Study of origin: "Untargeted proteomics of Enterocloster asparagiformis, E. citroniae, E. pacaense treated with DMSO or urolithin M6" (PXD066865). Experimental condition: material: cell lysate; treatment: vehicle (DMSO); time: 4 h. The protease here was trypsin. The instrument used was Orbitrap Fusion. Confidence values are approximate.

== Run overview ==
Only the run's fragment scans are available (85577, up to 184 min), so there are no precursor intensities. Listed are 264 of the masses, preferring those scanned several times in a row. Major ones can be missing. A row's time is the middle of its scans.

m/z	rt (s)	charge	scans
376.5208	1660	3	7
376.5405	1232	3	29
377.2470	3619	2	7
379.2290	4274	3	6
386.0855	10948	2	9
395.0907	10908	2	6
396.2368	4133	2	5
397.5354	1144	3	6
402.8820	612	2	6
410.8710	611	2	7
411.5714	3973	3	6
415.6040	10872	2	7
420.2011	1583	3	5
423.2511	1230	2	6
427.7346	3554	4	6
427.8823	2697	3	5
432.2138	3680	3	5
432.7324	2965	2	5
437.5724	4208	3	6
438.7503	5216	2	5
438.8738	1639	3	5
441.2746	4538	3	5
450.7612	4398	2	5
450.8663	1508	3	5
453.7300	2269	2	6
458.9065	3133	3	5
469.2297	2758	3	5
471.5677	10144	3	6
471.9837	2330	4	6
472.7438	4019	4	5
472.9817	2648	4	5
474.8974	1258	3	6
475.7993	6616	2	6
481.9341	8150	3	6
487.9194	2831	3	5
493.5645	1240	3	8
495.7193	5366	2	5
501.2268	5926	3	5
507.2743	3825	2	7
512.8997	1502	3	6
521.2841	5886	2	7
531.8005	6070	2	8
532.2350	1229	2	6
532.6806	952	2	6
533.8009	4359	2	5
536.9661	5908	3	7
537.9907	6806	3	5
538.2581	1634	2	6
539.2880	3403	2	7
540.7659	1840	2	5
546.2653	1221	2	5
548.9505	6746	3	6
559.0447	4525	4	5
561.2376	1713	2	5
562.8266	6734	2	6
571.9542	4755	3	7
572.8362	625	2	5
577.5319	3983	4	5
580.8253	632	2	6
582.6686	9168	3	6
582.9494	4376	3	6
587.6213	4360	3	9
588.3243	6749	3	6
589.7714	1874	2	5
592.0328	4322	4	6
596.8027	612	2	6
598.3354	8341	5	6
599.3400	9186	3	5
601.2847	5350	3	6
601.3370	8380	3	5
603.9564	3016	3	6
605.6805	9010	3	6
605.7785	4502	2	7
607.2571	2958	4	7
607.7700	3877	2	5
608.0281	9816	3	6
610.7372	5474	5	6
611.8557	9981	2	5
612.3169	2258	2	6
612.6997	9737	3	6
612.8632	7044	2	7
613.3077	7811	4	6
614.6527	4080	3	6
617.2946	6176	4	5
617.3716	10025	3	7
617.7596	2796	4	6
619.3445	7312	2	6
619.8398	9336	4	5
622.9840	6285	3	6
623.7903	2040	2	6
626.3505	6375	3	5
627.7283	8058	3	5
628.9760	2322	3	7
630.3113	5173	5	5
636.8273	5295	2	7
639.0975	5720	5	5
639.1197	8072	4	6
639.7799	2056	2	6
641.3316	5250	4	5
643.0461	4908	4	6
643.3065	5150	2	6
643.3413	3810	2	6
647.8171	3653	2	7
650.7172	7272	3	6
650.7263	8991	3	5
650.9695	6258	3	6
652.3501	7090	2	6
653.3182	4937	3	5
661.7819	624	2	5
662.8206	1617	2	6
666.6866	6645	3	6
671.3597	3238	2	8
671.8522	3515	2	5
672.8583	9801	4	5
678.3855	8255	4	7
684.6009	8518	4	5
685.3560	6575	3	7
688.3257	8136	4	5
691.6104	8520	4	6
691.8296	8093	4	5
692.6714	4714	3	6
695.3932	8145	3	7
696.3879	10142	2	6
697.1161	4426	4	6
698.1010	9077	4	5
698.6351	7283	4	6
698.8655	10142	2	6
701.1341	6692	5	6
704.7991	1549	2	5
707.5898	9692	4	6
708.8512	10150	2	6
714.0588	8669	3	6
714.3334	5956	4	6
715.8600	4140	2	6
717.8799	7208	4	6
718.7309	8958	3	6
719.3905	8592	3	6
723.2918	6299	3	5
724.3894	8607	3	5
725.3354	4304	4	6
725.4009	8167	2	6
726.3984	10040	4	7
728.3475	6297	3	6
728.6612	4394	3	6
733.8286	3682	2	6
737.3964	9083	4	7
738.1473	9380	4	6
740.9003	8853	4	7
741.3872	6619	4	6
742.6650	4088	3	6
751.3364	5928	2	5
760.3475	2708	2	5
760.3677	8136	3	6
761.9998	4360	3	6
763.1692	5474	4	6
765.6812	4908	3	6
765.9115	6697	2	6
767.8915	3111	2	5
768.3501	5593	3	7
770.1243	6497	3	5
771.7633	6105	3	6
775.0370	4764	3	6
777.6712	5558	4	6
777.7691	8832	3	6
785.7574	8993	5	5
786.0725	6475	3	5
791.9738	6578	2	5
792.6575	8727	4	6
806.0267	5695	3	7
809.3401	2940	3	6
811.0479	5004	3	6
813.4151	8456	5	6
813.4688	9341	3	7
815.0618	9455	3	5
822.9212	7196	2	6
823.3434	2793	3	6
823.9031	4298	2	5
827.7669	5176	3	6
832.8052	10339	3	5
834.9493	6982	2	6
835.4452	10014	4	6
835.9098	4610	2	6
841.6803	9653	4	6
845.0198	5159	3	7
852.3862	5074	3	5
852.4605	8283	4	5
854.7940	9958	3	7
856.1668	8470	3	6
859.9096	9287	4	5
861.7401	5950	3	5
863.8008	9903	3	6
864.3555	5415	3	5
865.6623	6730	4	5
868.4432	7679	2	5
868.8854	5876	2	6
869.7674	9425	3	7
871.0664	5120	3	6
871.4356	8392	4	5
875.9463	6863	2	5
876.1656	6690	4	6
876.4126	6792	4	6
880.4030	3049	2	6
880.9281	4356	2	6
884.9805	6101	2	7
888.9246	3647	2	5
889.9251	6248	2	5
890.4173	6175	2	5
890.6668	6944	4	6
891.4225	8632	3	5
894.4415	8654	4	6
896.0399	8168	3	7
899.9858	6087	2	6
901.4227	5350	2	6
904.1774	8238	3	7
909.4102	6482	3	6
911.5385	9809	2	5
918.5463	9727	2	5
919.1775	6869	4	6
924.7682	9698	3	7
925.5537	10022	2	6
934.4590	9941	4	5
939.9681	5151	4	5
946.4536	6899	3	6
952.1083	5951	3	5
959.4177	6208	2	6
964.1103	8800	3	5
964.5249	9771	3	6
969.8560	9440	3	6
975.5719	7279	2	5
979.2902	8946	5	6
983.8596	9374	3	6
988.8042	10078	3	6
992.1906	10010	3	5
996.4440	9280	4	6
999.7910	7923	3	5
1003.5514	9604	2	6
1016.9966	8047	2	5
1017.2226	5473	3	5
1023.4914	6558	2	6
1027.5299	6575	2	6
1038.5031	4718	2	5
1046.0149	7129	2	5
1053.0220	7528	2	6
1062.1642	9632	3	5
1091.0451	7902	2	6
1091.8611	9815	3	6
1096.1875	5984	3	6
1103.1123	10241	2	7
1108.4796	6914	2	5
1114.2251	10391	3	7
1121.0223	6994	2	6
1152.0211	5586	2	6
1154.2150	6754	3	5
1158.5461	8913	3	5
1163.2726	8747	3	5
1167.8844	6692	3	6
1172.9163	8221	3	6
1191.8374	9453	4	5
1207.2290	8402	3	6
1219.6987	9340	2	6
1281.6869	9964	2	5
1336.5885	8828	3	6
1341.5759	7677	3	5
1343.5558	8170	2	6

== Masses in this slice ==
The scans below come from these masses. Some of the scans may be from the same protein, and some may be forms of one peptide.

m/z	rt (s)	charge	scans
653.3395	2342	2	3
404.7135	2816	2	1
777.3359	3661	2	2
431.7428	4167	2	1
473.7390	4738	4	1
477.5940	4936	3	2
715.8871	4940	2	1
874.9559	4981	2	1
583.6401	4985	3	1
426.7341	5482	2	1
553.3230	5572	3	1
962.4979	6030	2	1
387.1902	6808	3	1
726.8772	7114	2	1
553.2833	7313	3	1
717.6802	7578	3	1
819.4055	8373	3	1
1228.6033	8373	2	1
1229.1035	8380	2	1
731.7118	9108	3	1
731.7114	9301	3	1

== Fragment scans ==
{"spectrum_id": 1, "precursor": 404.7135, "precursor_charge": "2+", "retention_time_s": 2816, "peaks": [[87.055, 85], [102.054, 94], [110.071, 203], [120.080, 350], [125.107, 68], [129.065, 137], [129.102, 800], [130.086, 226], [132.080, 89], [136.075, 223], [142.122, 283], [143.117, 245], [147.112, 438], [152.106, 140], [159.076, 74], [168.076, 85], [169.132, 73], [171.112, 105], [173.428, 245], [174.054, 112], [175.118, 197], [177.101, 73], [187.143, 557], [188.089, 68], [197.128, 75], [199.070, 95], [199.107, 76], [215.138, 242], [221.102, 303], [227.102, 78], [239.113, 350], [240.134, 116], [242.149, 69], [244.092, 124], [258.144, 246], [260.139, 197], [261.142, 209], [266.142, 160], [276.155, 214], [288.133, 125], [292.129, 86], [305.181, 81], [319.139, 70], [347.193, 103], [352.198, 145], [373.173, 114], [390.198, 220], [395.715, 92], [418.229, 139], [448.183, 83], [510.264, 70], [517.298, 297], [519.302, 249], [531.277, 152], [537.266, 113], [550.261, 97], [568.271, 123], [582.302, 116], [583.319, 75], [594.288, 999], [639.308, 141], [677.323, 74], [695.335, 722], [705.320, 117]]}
Marked peaks: [(87.055, "imm(N)"), (102.054, "imm(E)"), (120.080, "imm(F)"), (129.102, "y1-H2O"), (130.086, "y1-NH3"), (147.112, "y1"), (187.143, "a2"), (197.128, "b2-H2O"), (215.138, "b2"), (258.144, "y2-H2O"), (276.155, "y2"), (319.139, "GFN internal"), (373.173, "y3-NH3"), (390.198, "y3"), (448.183, "GFNE internal"), (537.266, "y4"), (594.288, "y5"), (677.323, "y6-H2O"), (695.335, "y6")]
Shortlist:
1. LTGFNEK (confidence 98%)
From: Nucleotidyl transferase (CLOSTASPAR_05581, C0D8I3, [Clostridium] asparagiforme)

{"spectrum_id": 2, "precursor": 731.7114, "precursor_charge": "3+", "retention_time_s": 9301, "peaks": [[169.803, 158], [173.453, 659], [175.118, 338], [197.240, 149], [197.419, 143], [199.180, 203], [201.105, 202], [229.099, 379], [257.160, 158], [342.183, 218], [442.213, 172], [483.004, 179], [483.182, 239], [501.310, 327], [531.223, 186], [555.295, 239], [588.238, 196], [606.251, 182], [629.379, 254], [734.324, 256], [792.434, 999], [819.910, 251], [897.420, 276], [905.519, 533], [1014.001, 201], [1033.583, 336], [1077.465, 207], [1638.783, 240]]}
Marked peaks: [(175.118, "y1"), (201.105, "PM-CO internal"), (229.099, "PM internal"), (257.160, "y2-NH3"), (342.183, "PMI internal"), (442.213, "b5"), (501.310, "y4"), (555.295, "b6"), (629.379, "y5"), (792.434, "y6"), (819.910, "y13++"), (905.519, "y7"), (1033.583, "y8")]
Shortlist:
1. AAAPMIPFMTEQIYQNIVR (confidence 45%)
2. AAAPMIPFMTEQIYQNLVR (confidence 45%)
The sequence fits with Ile and with Leu.
From: Isoleucine--tRNA ligase (ileS, A0AA41FHS6, Enterocloster citroniae)

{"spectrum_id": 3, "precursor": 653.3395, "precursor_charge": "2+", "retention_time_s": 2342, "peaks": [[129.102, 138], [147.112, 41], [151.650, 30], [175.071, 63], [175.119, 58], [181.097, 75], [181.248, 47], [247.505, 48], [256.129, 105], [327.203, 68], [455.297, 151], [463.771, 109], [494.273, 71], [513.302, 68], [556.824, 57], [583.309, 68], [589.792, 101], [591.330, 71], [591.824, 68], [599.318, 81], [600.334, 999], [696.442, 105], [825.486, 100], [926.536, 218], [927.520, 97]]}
Marked peaks: no ion series assigned
Shortlist: no peptide assigned

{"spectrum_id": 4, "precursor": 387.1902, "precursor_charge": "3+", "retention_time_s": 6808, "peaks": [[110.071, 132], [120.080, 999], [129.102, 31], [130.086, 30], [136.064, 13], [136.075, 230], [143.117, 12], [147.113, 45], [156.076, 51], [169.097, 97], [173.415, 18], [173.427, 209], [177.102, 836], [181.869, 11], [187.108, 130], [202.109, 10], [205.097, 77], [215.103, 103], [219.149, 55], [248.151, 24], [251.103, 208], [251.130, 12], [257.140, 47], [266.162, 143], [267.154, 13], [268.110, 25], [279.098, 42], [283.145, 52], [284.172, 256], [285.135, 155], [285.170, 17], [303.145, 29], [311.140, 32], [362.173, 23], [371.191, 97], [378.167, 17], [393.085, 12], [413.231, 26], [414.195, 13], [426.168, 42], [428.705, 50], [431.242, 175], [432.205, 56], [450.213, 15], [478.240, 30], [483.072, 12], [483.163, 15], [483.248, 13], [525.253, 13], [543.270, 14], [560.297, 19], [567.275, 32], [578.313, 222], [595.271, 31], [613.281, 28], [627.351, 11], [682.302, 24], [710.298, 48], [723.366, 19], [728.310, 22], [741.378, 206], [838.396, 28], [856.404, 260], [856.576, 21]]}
Marked peaks: [(110.071, "imm(H)"), (120.080, "imm(F)"), (129.102, "y1-H2O"), (130.086, "y1-NH3"), (136.075, "imm(Y)"), (147.113, "y1"), (177.102, "a2"), (187.108, "VD-CO internal"), (205.097, "b2"), (215.103, "VD internal"), (251.103, "DY-CO internal"), (257.140, "FH-CO internal"), (266.162, "y2-H2O"), (279.098, "DY internal"), (283.145, "YF-CO internal"), (284.172, "y2"), (285.135, "FH internal"), (311.140, "YF internal"), (362.173, "FVD internal"), (371.191, "y5++"), (378.167, "VDY internal"), (413.231, "y3-H2O"), (426.168, "DYF internal"), (428.705, "y6++"), (431.242, "y3"), (432.205, "FFH internal"), (478.240, "y7++"), (560.297, "y4-H2O"), (578.313, "y4"), (595.271, "YFFH internal"), (741.378, "y5"), (838.396, "y6-H2O"), (856.404, "y6")]
Shortlist:
1. GFVDYFFHK (confidence 99%)
From: Tagaturonate reductase (WMQ36_19385, A0ABV1D9S6, Enterocloster hominis)

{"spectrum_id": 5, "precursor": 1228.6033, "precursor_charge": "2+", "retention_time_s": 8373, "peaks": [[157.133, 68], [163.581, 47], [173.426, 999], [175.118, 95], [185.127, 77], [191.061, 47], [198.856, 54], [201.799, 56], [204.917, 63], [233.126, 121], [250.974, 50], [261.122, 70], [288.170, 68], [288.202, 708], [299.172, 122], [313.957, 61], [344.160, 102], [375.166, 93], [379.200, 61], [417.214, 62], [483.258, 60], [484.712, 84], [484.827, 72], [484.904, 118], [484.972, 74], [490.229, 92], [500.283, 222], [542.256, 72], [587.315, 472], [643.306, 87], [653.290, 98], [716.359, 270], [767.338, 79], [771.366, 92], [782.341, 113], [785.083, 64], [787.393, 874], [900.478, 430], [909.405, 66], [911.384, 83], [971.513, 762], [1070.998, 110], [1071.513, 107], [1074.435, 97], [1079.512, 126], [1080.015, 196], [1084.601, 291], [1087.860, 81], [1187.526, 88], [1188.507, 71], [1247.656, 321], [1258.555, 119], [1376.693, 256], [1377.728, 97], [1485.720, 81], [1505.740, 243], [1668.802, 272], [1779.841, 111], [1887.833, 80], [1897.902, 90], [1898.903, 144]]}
Marked peaks: [(157.133, "a2"), (175.118, "y1"), (185.127, "b2"), (233.126, "PY-CO internal"), (261.122, "PY internal"), (288.202, "y2"), (299.172, "b3"), (375.166, "NPY internal"), (379.200, "b4-NH3"), (483.258, "y4-NH3"), (490.229, "PYTQ internal"), (500.283, "y4"), (542.256, "b5-NH3"), (587.315, "y5"), (643.306, "b6-NH3"), (653.290, "PYTQY internal"), (716.359, "y6"), (771.366, "b7-NH3"), (787.393, "y7"), (900.478, "y8"), (971.513, "y9"), (1070.998, "y18-NH3++"), (1079.512, "y18++"), (1080.015, "y18++ M+1"), (1084.601, "y10"), (1247.656, "y11"), (1376.693, "y12"), (1505.740, "y13"), (1668.802, "y14"), (1779.841, "y15-NH3"), (1897.902, "y16"), (1898.903, "y16 M+1")]
Shortlist:
1. ALNPYTQYEEYIALAESPDIR (confidence 50%)
2. ALNPYTQYEEYIALAESPDLR (confidence 50%)
The sequence fits with Ile and with Leu.
From: Tagaturonate reductase (WMQ36_19385, A0ABV1D9S6, Enterocloster hominis)

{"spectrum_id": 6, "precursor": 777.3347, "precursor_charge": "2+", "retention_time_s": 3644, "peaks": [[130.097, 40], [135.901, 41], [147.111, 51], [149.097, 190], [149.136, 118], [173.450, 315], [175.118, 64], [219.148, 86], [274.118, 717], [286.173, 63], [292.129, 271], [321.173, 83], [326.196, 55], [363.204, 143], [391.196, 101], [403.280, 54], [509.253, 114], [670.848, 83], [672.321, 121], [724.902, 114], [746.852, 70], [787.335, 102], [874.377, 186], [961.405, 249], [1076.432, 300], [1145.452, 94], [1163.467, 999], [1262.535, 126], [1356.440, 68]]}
Marked peaks: [(147.111, "y1"), (274.118, "b3-H2O"), (292.129, "b3"), (321.173, "y3"), (363.204, "a4"), (391.196, "b4"), (509.253, "y5"), (672.321, "y6"), (787.335, "y7"), (874.377, "y8"), (961.405, "y9"), (1076.432, "y10"), (1145.452, "y11-H2O"), (1163.467, "y11"), (1262.535, "y12")]
Shortlist:
1. GSFVSDSSDYSTSSK (confidence 99%)
From: GntR family transcriptional regulator (ABID13_005538, A0A3E2VN22, Enterocloster citroniae)

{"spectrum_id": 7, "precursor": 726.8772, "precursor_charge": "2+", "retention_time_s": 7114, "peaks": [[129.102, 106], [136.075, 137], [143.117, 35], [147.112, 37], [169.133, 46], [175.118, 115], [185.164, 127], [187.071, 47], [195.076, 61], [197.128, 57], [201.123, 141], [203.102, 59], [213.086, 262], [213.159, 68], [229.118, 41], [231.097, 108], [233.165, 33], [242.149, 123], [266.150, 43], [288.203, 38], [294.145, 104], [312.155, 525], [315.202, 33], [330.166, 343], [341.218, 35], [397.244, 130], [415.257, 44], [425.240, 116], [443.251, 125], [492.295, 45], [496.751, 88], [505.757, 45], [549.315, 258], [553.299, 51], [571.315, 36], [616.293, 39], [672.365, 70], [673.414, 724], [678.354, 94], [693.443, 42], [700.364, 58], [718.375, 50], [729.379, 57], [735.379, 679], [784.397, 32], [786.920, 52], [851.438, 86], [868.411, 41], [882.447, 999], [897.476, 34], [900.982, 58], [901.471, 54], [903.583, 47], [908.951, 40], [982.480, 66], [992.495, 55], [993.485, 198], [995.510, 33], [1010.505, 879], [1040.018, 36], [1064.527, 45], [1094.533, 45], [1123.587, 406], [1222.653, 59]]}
Marked peaks: [(175.118, "y1"), (185.164, "VI-CO internal"), (187.071, "GE internal"), (201.123, "TV internal"), (203.102, "a2"), (213.086, "b2-H2O"), (213.159, "VI internal"), (231.097, "b2"), (242.149, "IQ internal"), (288.203, "y2"), (312.155, "b3-H2O"), (330.166, "b3"), (341.218, "VIQ internal"), (415.257, "a4"), (425.240, "b4-H2O"), (443.251, "b4"), (492.295, "y4"), (496.751, "y9-H2O++"), (505.757, "y9++"), (549.315, "y5"), (553.299, "b5-H2O"), (571.315, "b5"), (678.354, "y6"), (700.364, "b6-H2O"), (718.375, "b6"), (735.379, "y7"), (882.447, "y8"), (992.495, "y9-H2O"), (993.485, "y9-NH3"), (1010.505, "y9"), (1123.587, "y10"), (1222.653, "y11")]
Shortlist:
1. ETVIQFGEGGFLR (confidence 99%)
From: Tagaturonate reductase (WMQ36_19385, A0ABV1D9S6, Enterocloster hominis)

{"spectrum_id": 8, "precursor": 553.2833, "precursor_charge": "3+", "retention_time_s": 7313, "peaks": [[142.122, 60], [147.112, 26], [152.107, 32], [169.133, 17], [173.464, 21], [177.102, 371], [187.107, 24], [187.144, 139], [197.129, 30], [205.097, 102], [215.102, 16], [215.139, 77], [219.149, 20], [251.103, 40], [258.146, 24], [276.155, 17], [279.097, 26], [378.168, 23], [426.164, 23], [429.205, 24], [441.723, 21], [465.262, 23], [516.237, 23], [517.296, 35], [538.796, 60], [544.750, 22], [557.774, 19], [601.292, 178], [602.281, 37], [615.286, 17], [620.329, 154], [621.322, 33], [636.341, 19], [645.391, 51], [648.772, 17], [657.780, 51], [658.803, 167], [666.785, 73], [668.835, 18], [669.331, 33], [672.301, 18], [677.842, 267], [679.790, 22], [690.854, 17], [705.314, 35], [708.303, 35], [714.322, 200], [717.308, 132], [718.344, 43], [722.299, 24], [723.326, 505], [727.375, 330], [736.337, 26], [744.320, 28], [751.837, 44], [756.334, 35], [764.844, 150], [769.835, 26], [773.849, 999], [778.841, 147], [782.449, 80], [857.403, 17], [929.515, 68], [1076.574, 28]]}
Against scan 4, the neutral mass is about 498.28 Da heavier. Recurring here: that scan's b2 and y1. Moved by the same mass, divided by the ion's charge: scan 4's y2 to 782.449 (y6 here), y3 to 929.515 (y7 here), y5++ to 620.329 (y9++ here), y6++ to 677.842 (y10++ here), y7++ to 727.375 (y11++ here).
Marked peaks: [(147.112, "y1"), (177.102, "a2"), (205.097, "b2"), (258.146, "y2-H2O"), (276.155, "y2"), (378.168, "VDY internal"), (426.164, "DYF internal"), (465.262, "y7++"), (517.296, "y4"), (538.796, "y8++"), (620.329, "y9++"), (645.391, "y5"), (668.835, "y10-H2O++"), (669.331, "y10-NH3++"), (677.842, "y10++"), (727.375, "y11++"), (782.449, "y6"), (929.515, "y7")]
Shortlist:
1. GFVDYFFHKLQEK (confidence 99%)
From: Tagaturonate reductase (WMQ36_19385, A0ABV1D9S6, Enterocloster hominis)

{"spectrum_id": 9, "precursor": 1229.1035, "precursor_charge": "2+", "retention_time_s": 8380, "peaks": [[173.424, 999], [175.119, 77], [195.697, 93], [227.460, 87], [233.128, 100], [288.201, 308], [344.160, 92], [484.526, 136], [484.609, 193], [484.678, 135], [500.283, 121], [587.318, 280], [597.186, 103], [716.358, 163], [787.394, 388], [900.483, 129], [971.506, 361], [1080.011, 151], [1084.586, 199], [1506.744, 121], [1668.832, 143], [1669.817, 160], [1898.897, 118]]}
Marked peaks: [(175.119, "y1"), (288.201, "y2"), (500.283, "y4"), (587.318, "y5"), (716.358, "y6"), (787.394, "y7"), (900.483, "y8"), (971.506, "y9"), (1084.586, "y10"), (1668.832, "y14"), (1669.817, "b14")]
Shortlist:
1. ALNPYTQYEEYIALAESPDIR isolated at M+1 (confidence 50%)
2. ALNPYTQYEEYIALAESPDLR isolated at M+1 (confidence 50%)
The sequence fits with Ile and with Leu.
From: Tagaturonate reductase (WMQ36_19385, A0ABV1D9S6, Enterocloster hominis)

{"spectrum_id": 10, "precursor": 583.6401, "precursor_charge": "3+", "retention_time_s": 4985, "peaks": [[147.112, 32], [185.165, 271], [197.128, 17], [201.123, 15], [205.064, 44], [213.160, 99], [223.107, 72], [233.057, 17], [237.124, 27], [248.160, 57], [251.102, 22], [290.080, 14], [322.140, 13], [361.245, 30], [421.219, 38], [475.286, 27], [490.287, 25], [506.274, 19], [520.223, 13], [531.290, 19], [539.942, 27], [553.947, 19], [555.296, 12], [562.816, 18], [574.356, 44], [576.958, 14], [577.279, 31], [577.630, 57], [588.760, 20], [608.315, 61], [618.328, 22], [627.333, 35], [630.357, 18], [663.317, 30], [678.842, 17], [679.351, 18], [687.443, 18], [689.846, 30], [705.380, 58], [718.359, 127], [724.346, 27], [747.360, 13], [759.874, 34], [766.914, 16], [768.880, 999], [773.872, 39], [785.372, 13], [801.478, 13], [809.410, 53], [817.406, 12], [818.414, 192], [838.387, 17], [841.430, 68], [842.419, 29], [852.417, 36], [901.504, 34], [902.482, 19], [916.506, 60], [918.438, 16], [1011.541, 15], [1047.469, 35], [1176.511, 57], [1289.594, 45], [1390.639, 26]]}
Marked peaks: [(147.112, "y1"), (185.165, "a2"), (201.123, "VT internal"), (213.160, "b2"), (248.160, "y2"), (322.140, "TGY internal"), (361.245, "y3"), (490.287, "y4"), (608.315, "y10++"), (689.846, "y11++"), (718.359, "y12++"), (759.874, "y13-H2O++"), (768.880, "y13++"), (809.410, "y14-H2O++"), (818.414, "y14++")]
Shortlist:
1. IVTGYPRDEVEELTK (confidence 99%)
From: Tagaturonate reductase (WMQ36_19385, A0ABV1D9S6, Enterocloster hominis)

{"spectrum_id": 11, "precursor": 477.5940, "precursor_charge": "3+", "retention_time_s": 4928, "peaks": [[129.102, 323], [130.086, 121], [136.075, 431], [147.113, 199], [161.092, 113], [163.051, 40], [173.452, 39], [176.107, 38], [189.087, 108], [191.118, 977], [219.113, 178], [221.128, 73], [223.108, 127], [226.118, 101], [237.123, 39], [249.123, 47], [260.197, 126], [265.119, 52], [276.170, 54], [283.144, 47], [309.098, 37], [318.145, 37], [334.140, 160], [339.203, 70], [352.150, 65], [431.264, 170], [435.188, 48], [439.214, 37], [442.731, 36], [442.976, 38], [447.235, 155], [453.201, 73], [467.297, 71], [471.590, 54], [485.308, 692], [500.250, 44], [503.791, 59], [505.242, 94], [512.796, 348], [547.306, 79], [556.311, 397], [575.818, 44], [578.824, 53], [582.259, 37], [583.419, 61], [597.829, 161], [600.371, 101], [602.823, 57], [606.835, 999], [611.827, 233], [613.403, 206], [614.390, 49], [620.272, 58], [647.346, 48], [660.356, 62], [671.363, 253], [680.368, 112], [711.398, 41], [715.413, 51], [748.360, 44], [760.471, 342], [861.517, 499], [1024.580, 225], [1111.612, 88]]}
Marked peaks: [(129.102, "y1-H2O"), (130.086, "y1-NH3"), (136.075, "imm(Y)"), (147.113, "y1"), (161.092, "TS-CO internal"), (189.087, "TS internal"), (191.118, "a2"), (219.113, "b2"), (221.128, "FT-CO internal"), (226.118, "PQ internal"), (237.123, "YT-CO internal"), (249.123, "FT internal"), (260.197, "y2"), (265.119, "YT internal"), (276.170, "FK internal"), (334.140, "TSY-H2O internal"), (339.203, "PQL internal"), (352.150, "TSY internal"), (431.264, "y7++"), (453.201, "TSYT internal"), (467.297, "y4-H2O"), (471.590, "precursor-H2O+++"), (485.308, "y4"), (503.791, "y8-H2O++"), (512.796, "y8++"), (547.306, "y9-H2O++"), (556.311, "y9++"), (597.829, "y10-H2O++"), (606.835, "y10++"), (613.403, "y5"), (671.363, "y11-H2O++"), (680.368, "y11++"), (760.471, "y6"), (861.517, "y7"), (1024.580, "y8"), (1111.612, "y9")]
Shortlist:
1. AFTSYTFKPQLK (confidence 99%)
From: Isoleucine--tRNA ligase (ileS, A0AA41FHS6, Enterocloster citroniae)

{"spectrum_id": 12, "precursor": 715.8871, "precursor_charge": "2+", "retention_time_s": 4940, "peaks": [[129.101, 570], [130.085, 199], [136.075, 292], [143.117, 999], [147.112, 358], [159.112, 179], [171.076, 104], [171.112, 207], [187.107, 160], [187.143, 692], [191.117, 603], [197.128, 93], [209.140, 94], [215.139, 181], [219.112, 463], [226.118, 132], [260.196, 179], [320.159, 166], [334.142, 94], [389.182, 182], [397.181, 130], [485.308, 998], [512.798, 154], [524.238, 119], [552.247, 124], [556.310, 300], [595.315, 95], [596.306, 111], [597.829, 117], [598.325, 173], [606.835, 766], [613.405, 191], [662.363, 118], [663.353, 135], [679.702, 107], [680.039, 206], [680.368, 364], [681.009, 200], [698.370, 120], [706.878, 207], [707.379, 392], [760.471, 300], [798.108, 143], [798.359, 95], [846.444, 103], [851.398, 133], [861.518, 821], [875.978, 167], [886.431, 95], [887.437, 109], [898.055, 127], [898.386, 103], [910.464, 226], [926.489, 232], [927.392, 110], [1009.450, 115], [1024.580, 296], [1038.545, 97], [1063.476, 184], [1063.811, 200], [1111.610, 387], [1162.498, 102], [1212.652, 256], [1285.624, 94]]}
Same neutral mass as scan 11, in a different charge state and at about the same time. Shared peaks include that scan's y6, y7, y8, y8++, y9, y9++, y10++ and y11++.
Marked peaks: [(129.101, "y1-H2O"), (130.085, "y1-NH3"), (136.075, "imm(Y)"), (147.112, "y1"), (191.117, "a2"), (219.112, "b2"), (226.118, "PQ internal"), (260.196, "y2"), (320.159, "b3"), (389.182, "b4-H2O"), (485.308, "y4"), (512.798, "y8++"), (552.247, "b5-H2O"), (556.310, "y9++"), (597.829, "y10-H2O++"), (598.325, "y10-NH3++"), (606.835, "y10++"), (613.405, "y5"), (680.368, "y11++"), (706.878, "precursor-H2O++"), (707.379, "precursor-NH3++"), (760.471, "y6"), (861.518, "y7"), (1024.580, "y8"), (1111.610, "y9"), (1212.652, "y10")]
Shortlist:
1. AFTSYTFKPQLK (confidence 99%)
From: Isoleucine--tRNA ligase (ileS, A0AA41FHS6, Enterocloster citroniae)

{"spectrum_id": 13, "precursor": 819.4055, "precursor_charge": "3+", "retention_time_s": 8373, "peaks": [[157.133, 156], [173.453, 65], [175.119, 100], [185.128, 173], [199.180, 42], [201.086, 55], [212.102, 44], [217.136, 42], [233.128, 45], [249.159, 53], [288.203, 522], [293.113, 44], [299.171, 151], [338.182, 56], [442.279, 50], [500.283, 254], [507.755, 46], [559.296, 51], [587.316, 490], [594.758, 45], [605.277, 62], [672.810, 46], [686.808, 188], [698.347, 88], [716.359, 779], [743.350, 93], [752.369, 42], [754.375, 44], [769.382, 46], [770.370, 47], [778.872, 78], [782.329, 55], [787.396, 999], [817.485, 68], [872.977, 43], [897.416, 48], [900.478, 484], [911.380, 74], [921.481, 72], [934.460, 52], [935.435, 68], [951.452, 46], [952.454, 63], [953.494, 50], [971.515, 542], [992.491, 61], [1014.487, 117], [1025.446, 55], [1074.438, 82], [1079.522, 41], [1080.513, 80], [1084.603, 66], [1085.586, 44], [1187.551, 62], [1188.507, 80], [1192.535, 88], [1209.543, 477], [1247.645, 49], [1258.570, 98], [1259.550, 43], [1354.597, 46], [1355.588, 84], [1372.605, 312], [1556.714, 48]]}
Marked peaks: [(157.133, "a2"), (175.119, "y1"), (185.128, "b2"), (201.086, "AE internal"), (212.102, "NP internal"), (288.203, "y2"), (293.113, "YE internal"), (299.171, "b3"), (500.283, "y4"), (587.316, "y5"), (698.347, "y6-H2O"), (716.359, "y6"), (769.382, "y7-H2O"), (787.396, "y7"), (900.478, "y8"), (951.452, "b8"), (971.515, "y9"), (1079.522, "y18++"), (1084.603, "y10"), (1209.543, "b10"), (1354.597, "b11-H2O"), (1355.588, "b11-NH3"), (1372.605, "b11"), (1556.714, "b13")]
Shortlist:
1. ALNPYTQYEEYIALAESPDIR (confidence 50%)
2. ALNPYTQYEEYIALAESPDLR (confidence 50%)
The sequence fits with Ile and with Leu.
From: Tagaturonate reductase (WMQ36_19385, A0ABV1D9S6, Enterocloster hominis)

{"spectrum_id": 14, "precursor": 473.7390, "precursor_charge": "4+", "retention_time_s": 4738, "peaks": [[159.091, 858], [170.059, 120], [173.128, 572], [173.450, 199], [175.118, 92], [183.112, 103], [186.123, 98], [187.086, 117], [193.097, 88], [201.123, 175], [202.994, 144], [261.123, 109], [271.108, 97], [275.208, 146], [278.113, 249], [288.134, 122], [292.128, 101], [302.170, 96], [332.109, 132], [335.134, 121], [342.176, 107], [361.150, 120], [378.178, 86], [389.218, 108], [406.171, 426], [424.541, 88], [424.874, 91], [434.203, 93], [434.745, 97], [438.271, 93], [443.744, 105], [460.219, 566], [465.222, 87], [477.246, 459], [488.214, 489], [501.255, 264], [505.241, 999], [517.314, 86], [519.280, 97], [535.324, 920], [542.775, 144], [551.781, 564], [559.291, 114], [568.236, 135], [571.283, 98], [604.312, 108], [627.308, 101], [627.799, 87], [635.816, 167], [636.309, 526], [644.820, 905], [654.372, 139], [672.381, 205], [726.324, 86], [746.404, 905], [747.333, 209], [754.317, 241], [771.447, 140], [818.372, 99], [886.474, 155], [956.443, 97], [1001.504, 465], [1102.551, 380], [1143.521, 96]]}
Marked peaks: [(159.091, "imm(W)"), (261.123, "PY internal"), (275.208, "y2"), (278.113, "YN internal"), (288.134, "WT internal"), (292.128, "b3"), (332.109, "TDD internal"), (335.134, "GYN internal"), (378.178, "a4"), (389.218, "PYK internal"), (406.171, "b4"), (434.203, "GYNV internal"), (438.271, "y3"), (443.744, "y7++"), (477.246, "a5"), (488.214, "b5-NH3"), (501.255, "y8++"), (505.241, "b5"), (517.314, "y4-H2O"), (535.324, "y4"), (542.775, "y9-H2O++"), (551.781, "y9++"), (604.312, "b6"), (635.816, "y10-H2O++"), (636.309, "y10-NH3++"), (644.820, "y10++"), (672.381, "y5"), (771.447, "y6"), (886.474, "y7"), (1001.504, "y8"), (1102.551, "y9")]
Shortlist:
1. AGYNVVWTDDVHPYKK (confidence 99%)
From: Tagaturonate reductase (WMQ36_19385, A0ABV1D9S6, Enterocloster hominis)

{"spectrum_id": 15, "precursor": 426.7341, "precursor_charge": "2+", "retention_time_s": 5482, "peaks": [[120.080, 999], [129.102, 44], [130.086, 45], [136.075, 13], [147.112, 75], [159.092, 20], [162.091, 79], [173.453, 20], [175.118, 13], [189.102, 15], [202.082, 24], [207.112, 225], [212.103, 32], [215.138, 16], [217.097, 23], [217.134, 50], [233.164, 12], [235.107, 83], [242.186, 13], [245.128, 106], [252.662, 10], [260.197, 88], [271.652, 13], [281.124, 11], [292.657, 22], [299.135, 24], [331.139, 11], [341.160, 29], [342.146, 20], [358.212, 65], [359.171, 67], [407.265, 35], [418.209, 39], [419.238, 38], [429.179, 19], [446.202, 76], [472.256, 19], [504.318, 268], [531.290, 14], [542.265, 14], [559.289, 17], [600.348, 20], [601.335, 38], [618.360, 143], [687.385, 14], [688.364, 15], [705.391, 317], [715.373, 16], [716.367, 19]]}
Marked peaks: [(120.080, "imm(F)"), (129.102, "y1-H2O"), (130.086, "y1-NH3"), (147.112, "y1"), (202.082, "SN internal"), (207.112, "a2"), (212.103, "NP internal"), (217.097, "b2-H2O"), (217.134, "PF-CO internal"), (235.107, "b2"), (242.186, "y2-H2O"), (245.128, "PF internal"), (252.662, "y4++"), (260.197, "y2"), (281.124, "SNP-H2O internal"), (299.135, "SNP internal"), (331.139, "b3-H2O"), (358.212, "PFI internal"), (359.171, "NPF internal"), (407.265, "y3"), (418.209, "a4"), (429.179, "b4-NH3"), (446.202, "b4"), (472.256, "NPFI internal"), (504.318, "y4"), (601.335, "y5-NH3"), (618.360, "y5"), (687.385, "y6-H2O"), (688.364, "y6-NH3"), (705.391, "y6")]
Shortlist:
1. FSNPFIK (confidence 99%)
From: Tagaturonate reductase (WMQ36_19385, A0ABV1D9S6, Enterocloster hominis)

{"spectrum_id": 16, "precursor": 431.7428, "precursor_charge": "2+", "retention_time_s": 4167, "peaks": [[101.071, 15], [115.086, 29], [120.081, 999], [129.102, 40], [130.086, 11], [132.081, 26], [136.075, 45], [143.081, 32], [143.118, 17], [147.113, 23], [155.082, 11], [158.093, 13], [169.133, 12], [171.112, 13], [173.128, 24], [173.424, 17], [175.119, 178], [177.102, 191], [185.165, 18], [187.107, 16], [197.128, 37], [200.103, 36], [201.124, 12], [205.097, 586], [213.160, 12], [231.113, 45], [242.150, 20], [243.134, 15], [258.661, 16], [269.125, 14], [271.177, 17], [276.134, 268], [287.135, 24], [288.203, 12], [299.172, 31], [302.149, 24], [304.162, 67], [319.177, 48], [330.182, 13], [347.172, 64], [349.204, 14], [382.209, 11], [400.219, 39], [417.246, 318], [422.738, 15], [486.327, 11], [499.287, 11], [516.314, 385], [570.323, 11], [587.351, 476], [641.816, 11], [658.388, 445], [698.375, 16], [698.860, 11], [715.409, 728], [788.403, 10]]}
Marked peaks: [(115.086, "AA-CO internal"), (120.081, "imm(F)"), (143.081, "AA internal"), (143.118, "AV-CO internal"), (158.093, "y1-NH3"), (171.112, "AV internal"), (175.119, "y1"), (177.102, "a2"), (185.165, "VL-CO internal"), (200.103, "GAA internal"), (205.097, "b2"), (213.160, "VL internal"), (242.150, "AAV internal"), (243.134, "LE internal"), (258.661, "y4++"), (276.134, "b3"), (287.135, "y2-NH3"), (299.172, "GAAV internal"), (304.162, "y2"), (319.177, "a4"), (347.172, "b4"), (349.204, "y7-H2O++"), (400.219, "y3-NH3"), (417.246, "y3"), (422.738, "precursor-H2O++"), (499.287, "y4-NH3"), (516.314, "y4"), (570.323, "y5-NH3"), (587.351, "y5"), (658.388, "y6"), (715.409, "y7")]
Shortlist:
1. FGAAVLER (confidence 99%)
From: Tagaturonate reductase (WMQ36_19385, A0ABV1D9S6, Enterocloster hominis)

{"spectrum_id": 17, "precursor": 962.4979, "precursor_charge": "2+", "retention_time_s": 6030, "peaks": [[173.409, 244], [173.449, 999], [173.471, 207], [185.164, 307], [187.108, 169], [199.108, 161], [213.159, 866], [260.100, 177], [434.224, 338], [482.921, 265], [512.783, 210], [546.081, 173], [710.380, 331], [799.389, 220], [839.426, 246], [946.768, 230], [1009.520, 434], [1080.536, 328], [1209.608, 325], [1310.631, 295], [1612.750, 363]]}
Marked peaks: [(185.164, "a2"), (187.108, "VS internal"), (213.159, "b2"), (434.224, "y4"), (710.380, "y6"), (839.426, "y7"), (1009.520, "y9"), (1080.536, "y10"), (1209.608, "y11"), (1310.631, "y12"), (1612.750, "y15")]
Shortlist:
1. VLVSNTTEAGIEYIGTEK (confidence 50%)
2. VLVSNTTEAGIEYLGTEK (confidence 50%)
The sequence fits with Ile and with Leu.
From: Tagaturonate reductase (WMQ36_19385, A0ABV1D9S6, Enterocloster hominis)

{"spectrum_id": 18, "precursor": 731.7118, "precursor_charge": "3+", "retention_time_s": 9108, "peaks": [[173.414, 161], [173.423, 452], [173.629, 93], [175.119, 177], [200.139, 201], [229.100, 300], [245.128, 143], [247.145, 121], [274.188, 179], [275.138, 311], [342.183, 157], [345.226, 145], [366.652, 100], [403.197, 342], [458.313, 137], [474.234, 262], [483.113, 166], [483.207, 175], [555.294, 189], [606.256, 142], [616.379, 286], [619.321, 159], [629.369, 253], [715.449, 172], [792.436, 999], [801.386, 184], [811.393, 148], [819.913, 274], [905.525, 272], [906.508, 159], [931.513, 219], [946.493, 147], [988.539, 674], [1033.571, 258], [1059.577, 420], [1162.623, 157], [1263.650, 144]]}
Marked peaks: [(175.119, "y1"), (274.188, "y2"), (342.183, "PMI internal"), (555.294, "b6"), (606.256, "PFMTE internal"), (629.369, "y5"), (792.436, "y6"), (811.393, "y13-NH3++"), (819.913, "y13++"), (905.525, "y7"), (1033.571, "y8"), (1162.623, "y9"), (1263.650, "y10")]
Shortlist:
1. AAAPMIPFMTEQIYQNIVR (confidence 50%)
2. AAAPMIPFMTEQIYQNLVR (confidence 50%)
The sequence fits with Ile and with Leu.
From: Isoleucine--tRNA ligase (ileS, A0AA41FHS6, Enterocloster citroniae)

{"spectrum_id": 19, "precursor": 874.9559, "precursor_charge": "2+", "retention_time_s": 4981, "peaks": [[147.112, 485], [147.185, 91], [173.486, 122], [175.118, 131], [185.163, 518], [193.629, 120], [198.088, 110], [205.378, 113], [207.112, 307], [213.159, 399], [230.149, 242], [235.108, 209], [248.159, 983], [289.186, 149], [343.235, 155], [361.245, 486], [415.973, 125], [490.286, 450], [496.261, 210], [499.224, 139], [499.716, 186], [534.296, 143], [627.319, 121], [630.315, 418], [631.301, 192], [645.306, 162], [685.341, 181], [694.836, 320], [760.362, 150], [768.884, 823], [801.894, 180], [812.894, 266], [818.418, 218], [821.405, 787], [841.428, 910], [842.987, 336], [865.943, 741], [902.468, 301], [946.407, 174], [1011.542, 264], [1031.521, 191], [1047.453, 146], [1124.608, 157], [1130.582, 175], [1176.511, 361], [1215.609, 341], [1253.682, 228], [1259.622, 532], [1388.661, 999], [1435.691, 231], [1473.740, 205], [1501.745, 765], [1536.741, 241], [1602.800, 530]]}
Same neutral mass as scan 10, at another charge and at about the same time. Recurring here: scan 10's b2, y1, y2, y3, y4, y13++ and y14++.
Marked peaks: [(147.112, "y1"), (185.163, "a2"), (213.159, "b2"), (230.149, "y2-H2O"), (248.159, "y2"), (343.235, "y3-H2O"), (361.245, "y3"), (490.286, "y4"), (534.296, "b5"), (630.315, "b11++"), (694.836, "b12++"), (760.362, "y13-NH3++"), (768.884, "y13++"), (801.894, "b14++"), (818.418, "y14++"), (865.943, "precursor-H2O++"), (902.468, "b8"), (1031.521, "b9"), (1130.582, "b10"), (1215.609, "y10"), (1259.622, "b11"), (1388.661, "b12"), (1435.691, "y12"), (1501.745, "b13"), (1536.741, "y13"), (1602.800, "b14")]
Shortlist:
1. IVTGYPRDEVEELTK (confidence 99%)
From: Tagaturonate reductase (WMQ36_19385, A0ABV1D9S6, Enterocloster hominis)

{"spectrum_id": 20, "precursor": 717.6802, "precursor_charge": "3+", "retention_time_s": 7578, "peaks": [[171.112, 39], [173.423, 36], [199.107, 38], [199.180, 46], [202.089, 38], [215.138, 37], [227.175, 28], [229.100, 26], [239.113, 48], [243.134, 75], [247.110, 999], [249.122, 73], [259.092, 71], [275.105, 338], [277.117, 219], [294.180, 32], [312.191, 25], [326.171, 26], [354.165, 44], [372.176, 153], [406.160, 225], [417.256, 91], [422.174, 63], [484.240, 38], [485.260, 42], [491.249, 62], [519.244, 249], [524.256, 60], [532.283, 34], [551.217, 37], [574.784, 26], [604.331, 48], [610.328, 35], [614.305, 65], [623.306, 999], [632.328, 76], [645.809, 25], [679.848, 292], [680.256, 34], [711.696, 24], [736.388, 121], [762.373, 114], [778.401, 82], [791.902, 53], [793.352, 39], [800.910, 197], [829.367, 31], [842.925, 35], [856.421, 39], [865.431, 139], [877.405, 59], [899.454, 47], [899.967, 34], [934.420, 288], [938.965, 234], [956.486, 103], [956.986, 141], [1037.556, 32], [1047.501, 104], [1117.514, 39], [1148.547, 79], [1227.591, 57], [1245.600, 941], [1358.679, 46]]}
Marked peaks: [(171.112, "IG internal"), (199.107, "PT internal"), (199.180, "II-CO internal"), (215.138, "TI internal"), (227.175, "II internal"), (243.134, "EI internal"), (247.110, "a2"), (249.122, "FE-CO internal"), (259.092, "EE internal"), (275.105, "b2"), (277.117, "FE internal"), (294.180, "IPT-H2O internal"), (312.191, "IPT internal"), (354.165, "EEI-H2O internal"), (372.176, "EEI internal"), (406.160, "FEE internal"), (417.256, "y3"), (422.174, "b3"), (484.240, "PTIGD internal"), (485.260, "EEII internal"), (519.244, "IFEE internal"), (524.256, "y9++"), (532.283, "y4"), (551.217, "b4"), (574.784, "y10++"), (614.305, "y11-H2O++"), (623.306, "y11++"), (679.848, "y12++"), (680.256, "b5"), (736.388, "y13++"), (762.373, "y6"), (791.902, "y14-H2O++"), (800.910, "y14++"), (856.421, "y15-H2O++"), (865.431, "y15++"), (877.405, "y7"), (934.420, "y8"), (938.965, "y16++"), (1047.501, "y9"), (1148.547, "y10"), (1227.591, "y11-H2O"), (1245.600, "y11"), (1358.679, "y12")]
Shortlist:
1. C[+58.0055]IFEEIIPTIGDTEDNRK (confidence 90%)
From: Tagaturonate reductase (WMQ36_19385, A0ABV1D9S6, Enterocloster hominis)

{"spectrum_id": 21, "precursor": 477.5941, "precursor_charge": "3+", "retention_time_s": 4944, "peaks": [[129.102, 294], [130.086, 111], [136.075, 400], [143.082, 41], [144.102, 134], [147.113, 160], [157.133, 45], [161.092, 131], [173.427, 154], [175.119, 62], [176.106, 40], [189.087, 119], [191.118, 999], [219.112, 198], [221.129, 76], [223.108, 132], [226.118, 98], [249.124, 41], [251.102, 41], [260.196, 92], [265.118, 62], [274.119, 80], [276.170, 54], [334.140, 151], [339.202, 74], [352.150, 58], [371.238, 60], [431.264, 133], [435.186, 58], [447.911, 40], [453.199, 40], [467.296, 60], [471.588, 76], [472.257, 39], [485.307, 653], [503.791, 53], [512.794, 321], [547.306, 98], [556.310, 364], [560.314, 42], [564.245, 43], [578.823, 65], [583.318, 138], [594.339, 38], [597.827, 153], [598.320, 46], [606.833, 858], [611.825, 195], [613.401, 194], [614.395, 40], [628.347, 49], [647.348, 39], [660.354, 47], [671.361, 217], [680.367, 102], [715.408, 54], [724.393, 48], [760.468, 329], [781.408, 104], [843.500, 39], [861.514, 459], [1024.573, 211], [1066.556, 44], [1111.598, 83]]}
Same precursor as scan 11 and at about the same time. Shared peaks include scan 11's y6, y7, y7++, y8, y8++, y9++, y10++ and y11++.
Marked peaks: [(129.102, "y1-H2O"), (130.086, "y1-NH3"), (136.075, "imm(Y)"), (147.113, "y1"), (161.092, "TS-CO internal"), (189.087, "TS internal"), (191.118, "a2"), (219.112, "b2"), (221.129, "FT-CO internal"), (223.108, "SY-CO internal"), (226.118, "PQ internal"), (249.124, "FT internal"), (251.102, "SY internal"), (260.196, "y2"), (265.118, "YT internal"), (276.170, "FK internal"), (334.140, "TSY-H2O internal"), (339.202, "PQL internal"), (352.150, "TSY internal"), (431.264, "y7++"), (453.199, "TSYT internal"), (467.296, "y4-H2O"), (471.588, "precursor-H2O+++"), (485.307, "y4"), (503.791, "y8-H2O++"), (512.794, "y8++"), (547.306, "y9-H2O++"), (556.310, "y9++"), (597.827, "y10-H2O++"), (598.320, "y10-NH3++"), (606.833, "y10++"), (613.401, "y5"), (671.361, "y11-H2O++"), (680.367, "y11++"), (760.468, "y6"), (843.500, "y7-H2O"), (861.514, "y7"), (1024.573, "y8")]
Shortlist:
1. AFTSYTFKPQLK (confidence 99%)
From: Isoleucine--tRNA ligase (ileS, A0AA41FHS6, Enterocloster citroniae)

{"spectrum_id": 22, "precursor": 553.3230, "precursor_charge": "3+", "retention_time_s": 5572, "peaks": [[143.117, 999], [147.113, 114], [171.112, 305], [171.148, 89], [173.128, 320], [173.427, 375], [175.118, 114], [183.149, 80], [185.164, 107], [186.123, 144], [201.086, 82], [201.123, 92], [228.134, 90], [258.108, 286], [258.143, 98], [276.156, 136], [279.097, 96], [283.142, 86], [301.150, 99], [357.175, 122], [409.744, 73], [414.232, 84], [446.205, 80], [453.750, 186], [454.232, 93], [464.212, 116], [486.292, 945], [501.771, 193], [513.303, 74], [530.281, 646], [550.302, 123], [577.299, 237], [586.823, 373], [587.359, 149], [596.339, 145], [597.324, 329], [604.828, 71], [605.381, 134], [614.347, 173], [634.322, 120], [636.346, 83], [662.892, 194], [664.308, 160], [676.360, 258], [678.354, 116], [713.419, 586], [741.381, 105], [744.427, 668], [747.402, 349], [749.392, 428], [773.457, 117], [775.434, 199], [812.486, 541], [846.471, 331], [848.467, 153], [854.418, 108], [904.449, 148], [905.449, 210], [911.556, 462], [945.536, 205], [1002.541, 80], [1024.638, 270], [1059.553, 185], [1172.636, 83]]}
Marked peaks: [(143.117, "a2"), (147.113, "y1"), (171.112, "b2"), (186.123, "GK internal"), (228.134, "VQ internal"), (258.143, "y2-H2O"), (276.156, "y2"), (279.097, "YD internal"), (301.150, "DGK internal"), (414.232, "DGKI internal"), (464.212, "YDGK internal"), (486.292, "y4"), (596.339, "y5-H2O"), (597.324, "y5-NH3"), (605.381, "y11++"), (614.347, "y5"), (634.322, "b6"), (662.892, "y12++"), (713.419, "y6"), (744.427, "y13++"), (747.402, "b7"), (812.486, "y7"), (846.471, "b8"), (911.556, "y8"), (945.536, "b9"), (1024.638, "y9")]
Shortlist:
1. GLYDGKIVVVQPIEK (confidence 99%)
From: Tagaturonate reductase (WMQ36_19385, A0ABV1D9S6, Enterocloster hominis)

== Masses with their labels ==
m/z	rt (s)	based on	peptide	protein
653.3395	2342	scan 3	not assigned	-
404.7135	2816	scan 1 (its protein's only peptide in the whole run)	LTGFNEK	Nucleotidyl transferase (C0D8I3) (rests on one peptide)
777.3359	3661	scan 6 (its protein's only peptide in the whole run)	GSFVSDSSDYSTSSK	GntR family transcriptional regulator (A0A3E2VN22) (rests on one peptide)
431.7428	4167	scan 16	FGAAVLER	Tagaturonate reductase (A0ABV1D9S6)
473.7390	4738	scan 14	AGYNVVWTDDVHPYKK	Tagaturonate reductase (A0ABV1D9S6)
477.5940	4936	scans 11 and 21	AFTSYTFKPQLK	ileS
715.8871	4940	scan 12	AFTSYTFKPQLK	ileS
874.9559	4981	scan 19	IVTGYPRDEVEELTK	Tagaturonate reductase (A0ABV1D9S6)
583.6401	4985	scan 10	IVTGYPRDEVEELTK	Tagaturonate reductase (A0ABV1D9S6)
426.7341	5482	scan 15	FSNPFIK	Tagaturonate reductase (A0ABV1D9S6)
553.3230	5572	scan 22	GLYDGKIVVVQPIEK	Tagaturonate reductase (A0ABV1D9S6)
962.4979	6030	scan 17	VLVSNTTEAGIEYIGTEK (I or L uncertain)	Tagaturonate reductase (A0ABV1D9S6)
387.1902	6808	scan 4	GFVDYFFHK	Tagaturonate reductase (A0ABV1D9S6)
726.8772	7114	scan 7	ETVIQFGEGGFLR	Tagaturonate reductase (A0ABV1D9S6)
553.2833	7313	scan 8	GFVDYFFHKLQEK	Tagaturonate reductase (A0ABV1D9S6)
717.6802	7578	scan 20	C[+58.0055]IFEEIIPTIGDTEDNRK	Tagaturonate reductase (A0ABV1D9S6)
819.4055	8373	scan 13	ALNPYTQYEEYIALAESPDIR (I or L uncertain)	Tagaturonate reductase (A0ABV1D9S6)
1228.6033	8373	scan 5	ALNPYTQYEEYIALAESPDIR (I or L uncertain)	Tagaturonate reductase (A0ABV1D9S6)
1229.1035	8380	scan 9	ALNPYTQYEEYIALAESPDIR isolated at M+1 (I or L uncertain)	Tagaturonate reductase (A0ABV1D9S6)
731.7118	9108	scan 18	AAAPMIPFMTEQIYQNIVR (I or L uncertain)	ileS
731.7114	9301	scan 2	AAAPMIPFMTEQIYQNIVR (I or L uncertain)	ileS

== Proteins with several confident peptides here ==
- Scans 2, 11, 12, 18 and 21: 2 peptides of Isoleucine--tRNA ligase (ileS, A0AA41FHS6, Enterocloster citroniae). These scans cover residues 756-774 and 866-877 of its 1044 residues.
- Scans 4, 5, 7, 8, 9, 10, 13, 14, 15, 16, 17, 19, 20 and 22: 11 peptides of Tagaturonate reductase (WMQ36_19385, A0ABV1D9S6, Enterocloster hominis). These scans cover residues 7-47, 85-123, 201-215, 248-263 and 304-336 of its 446 residues.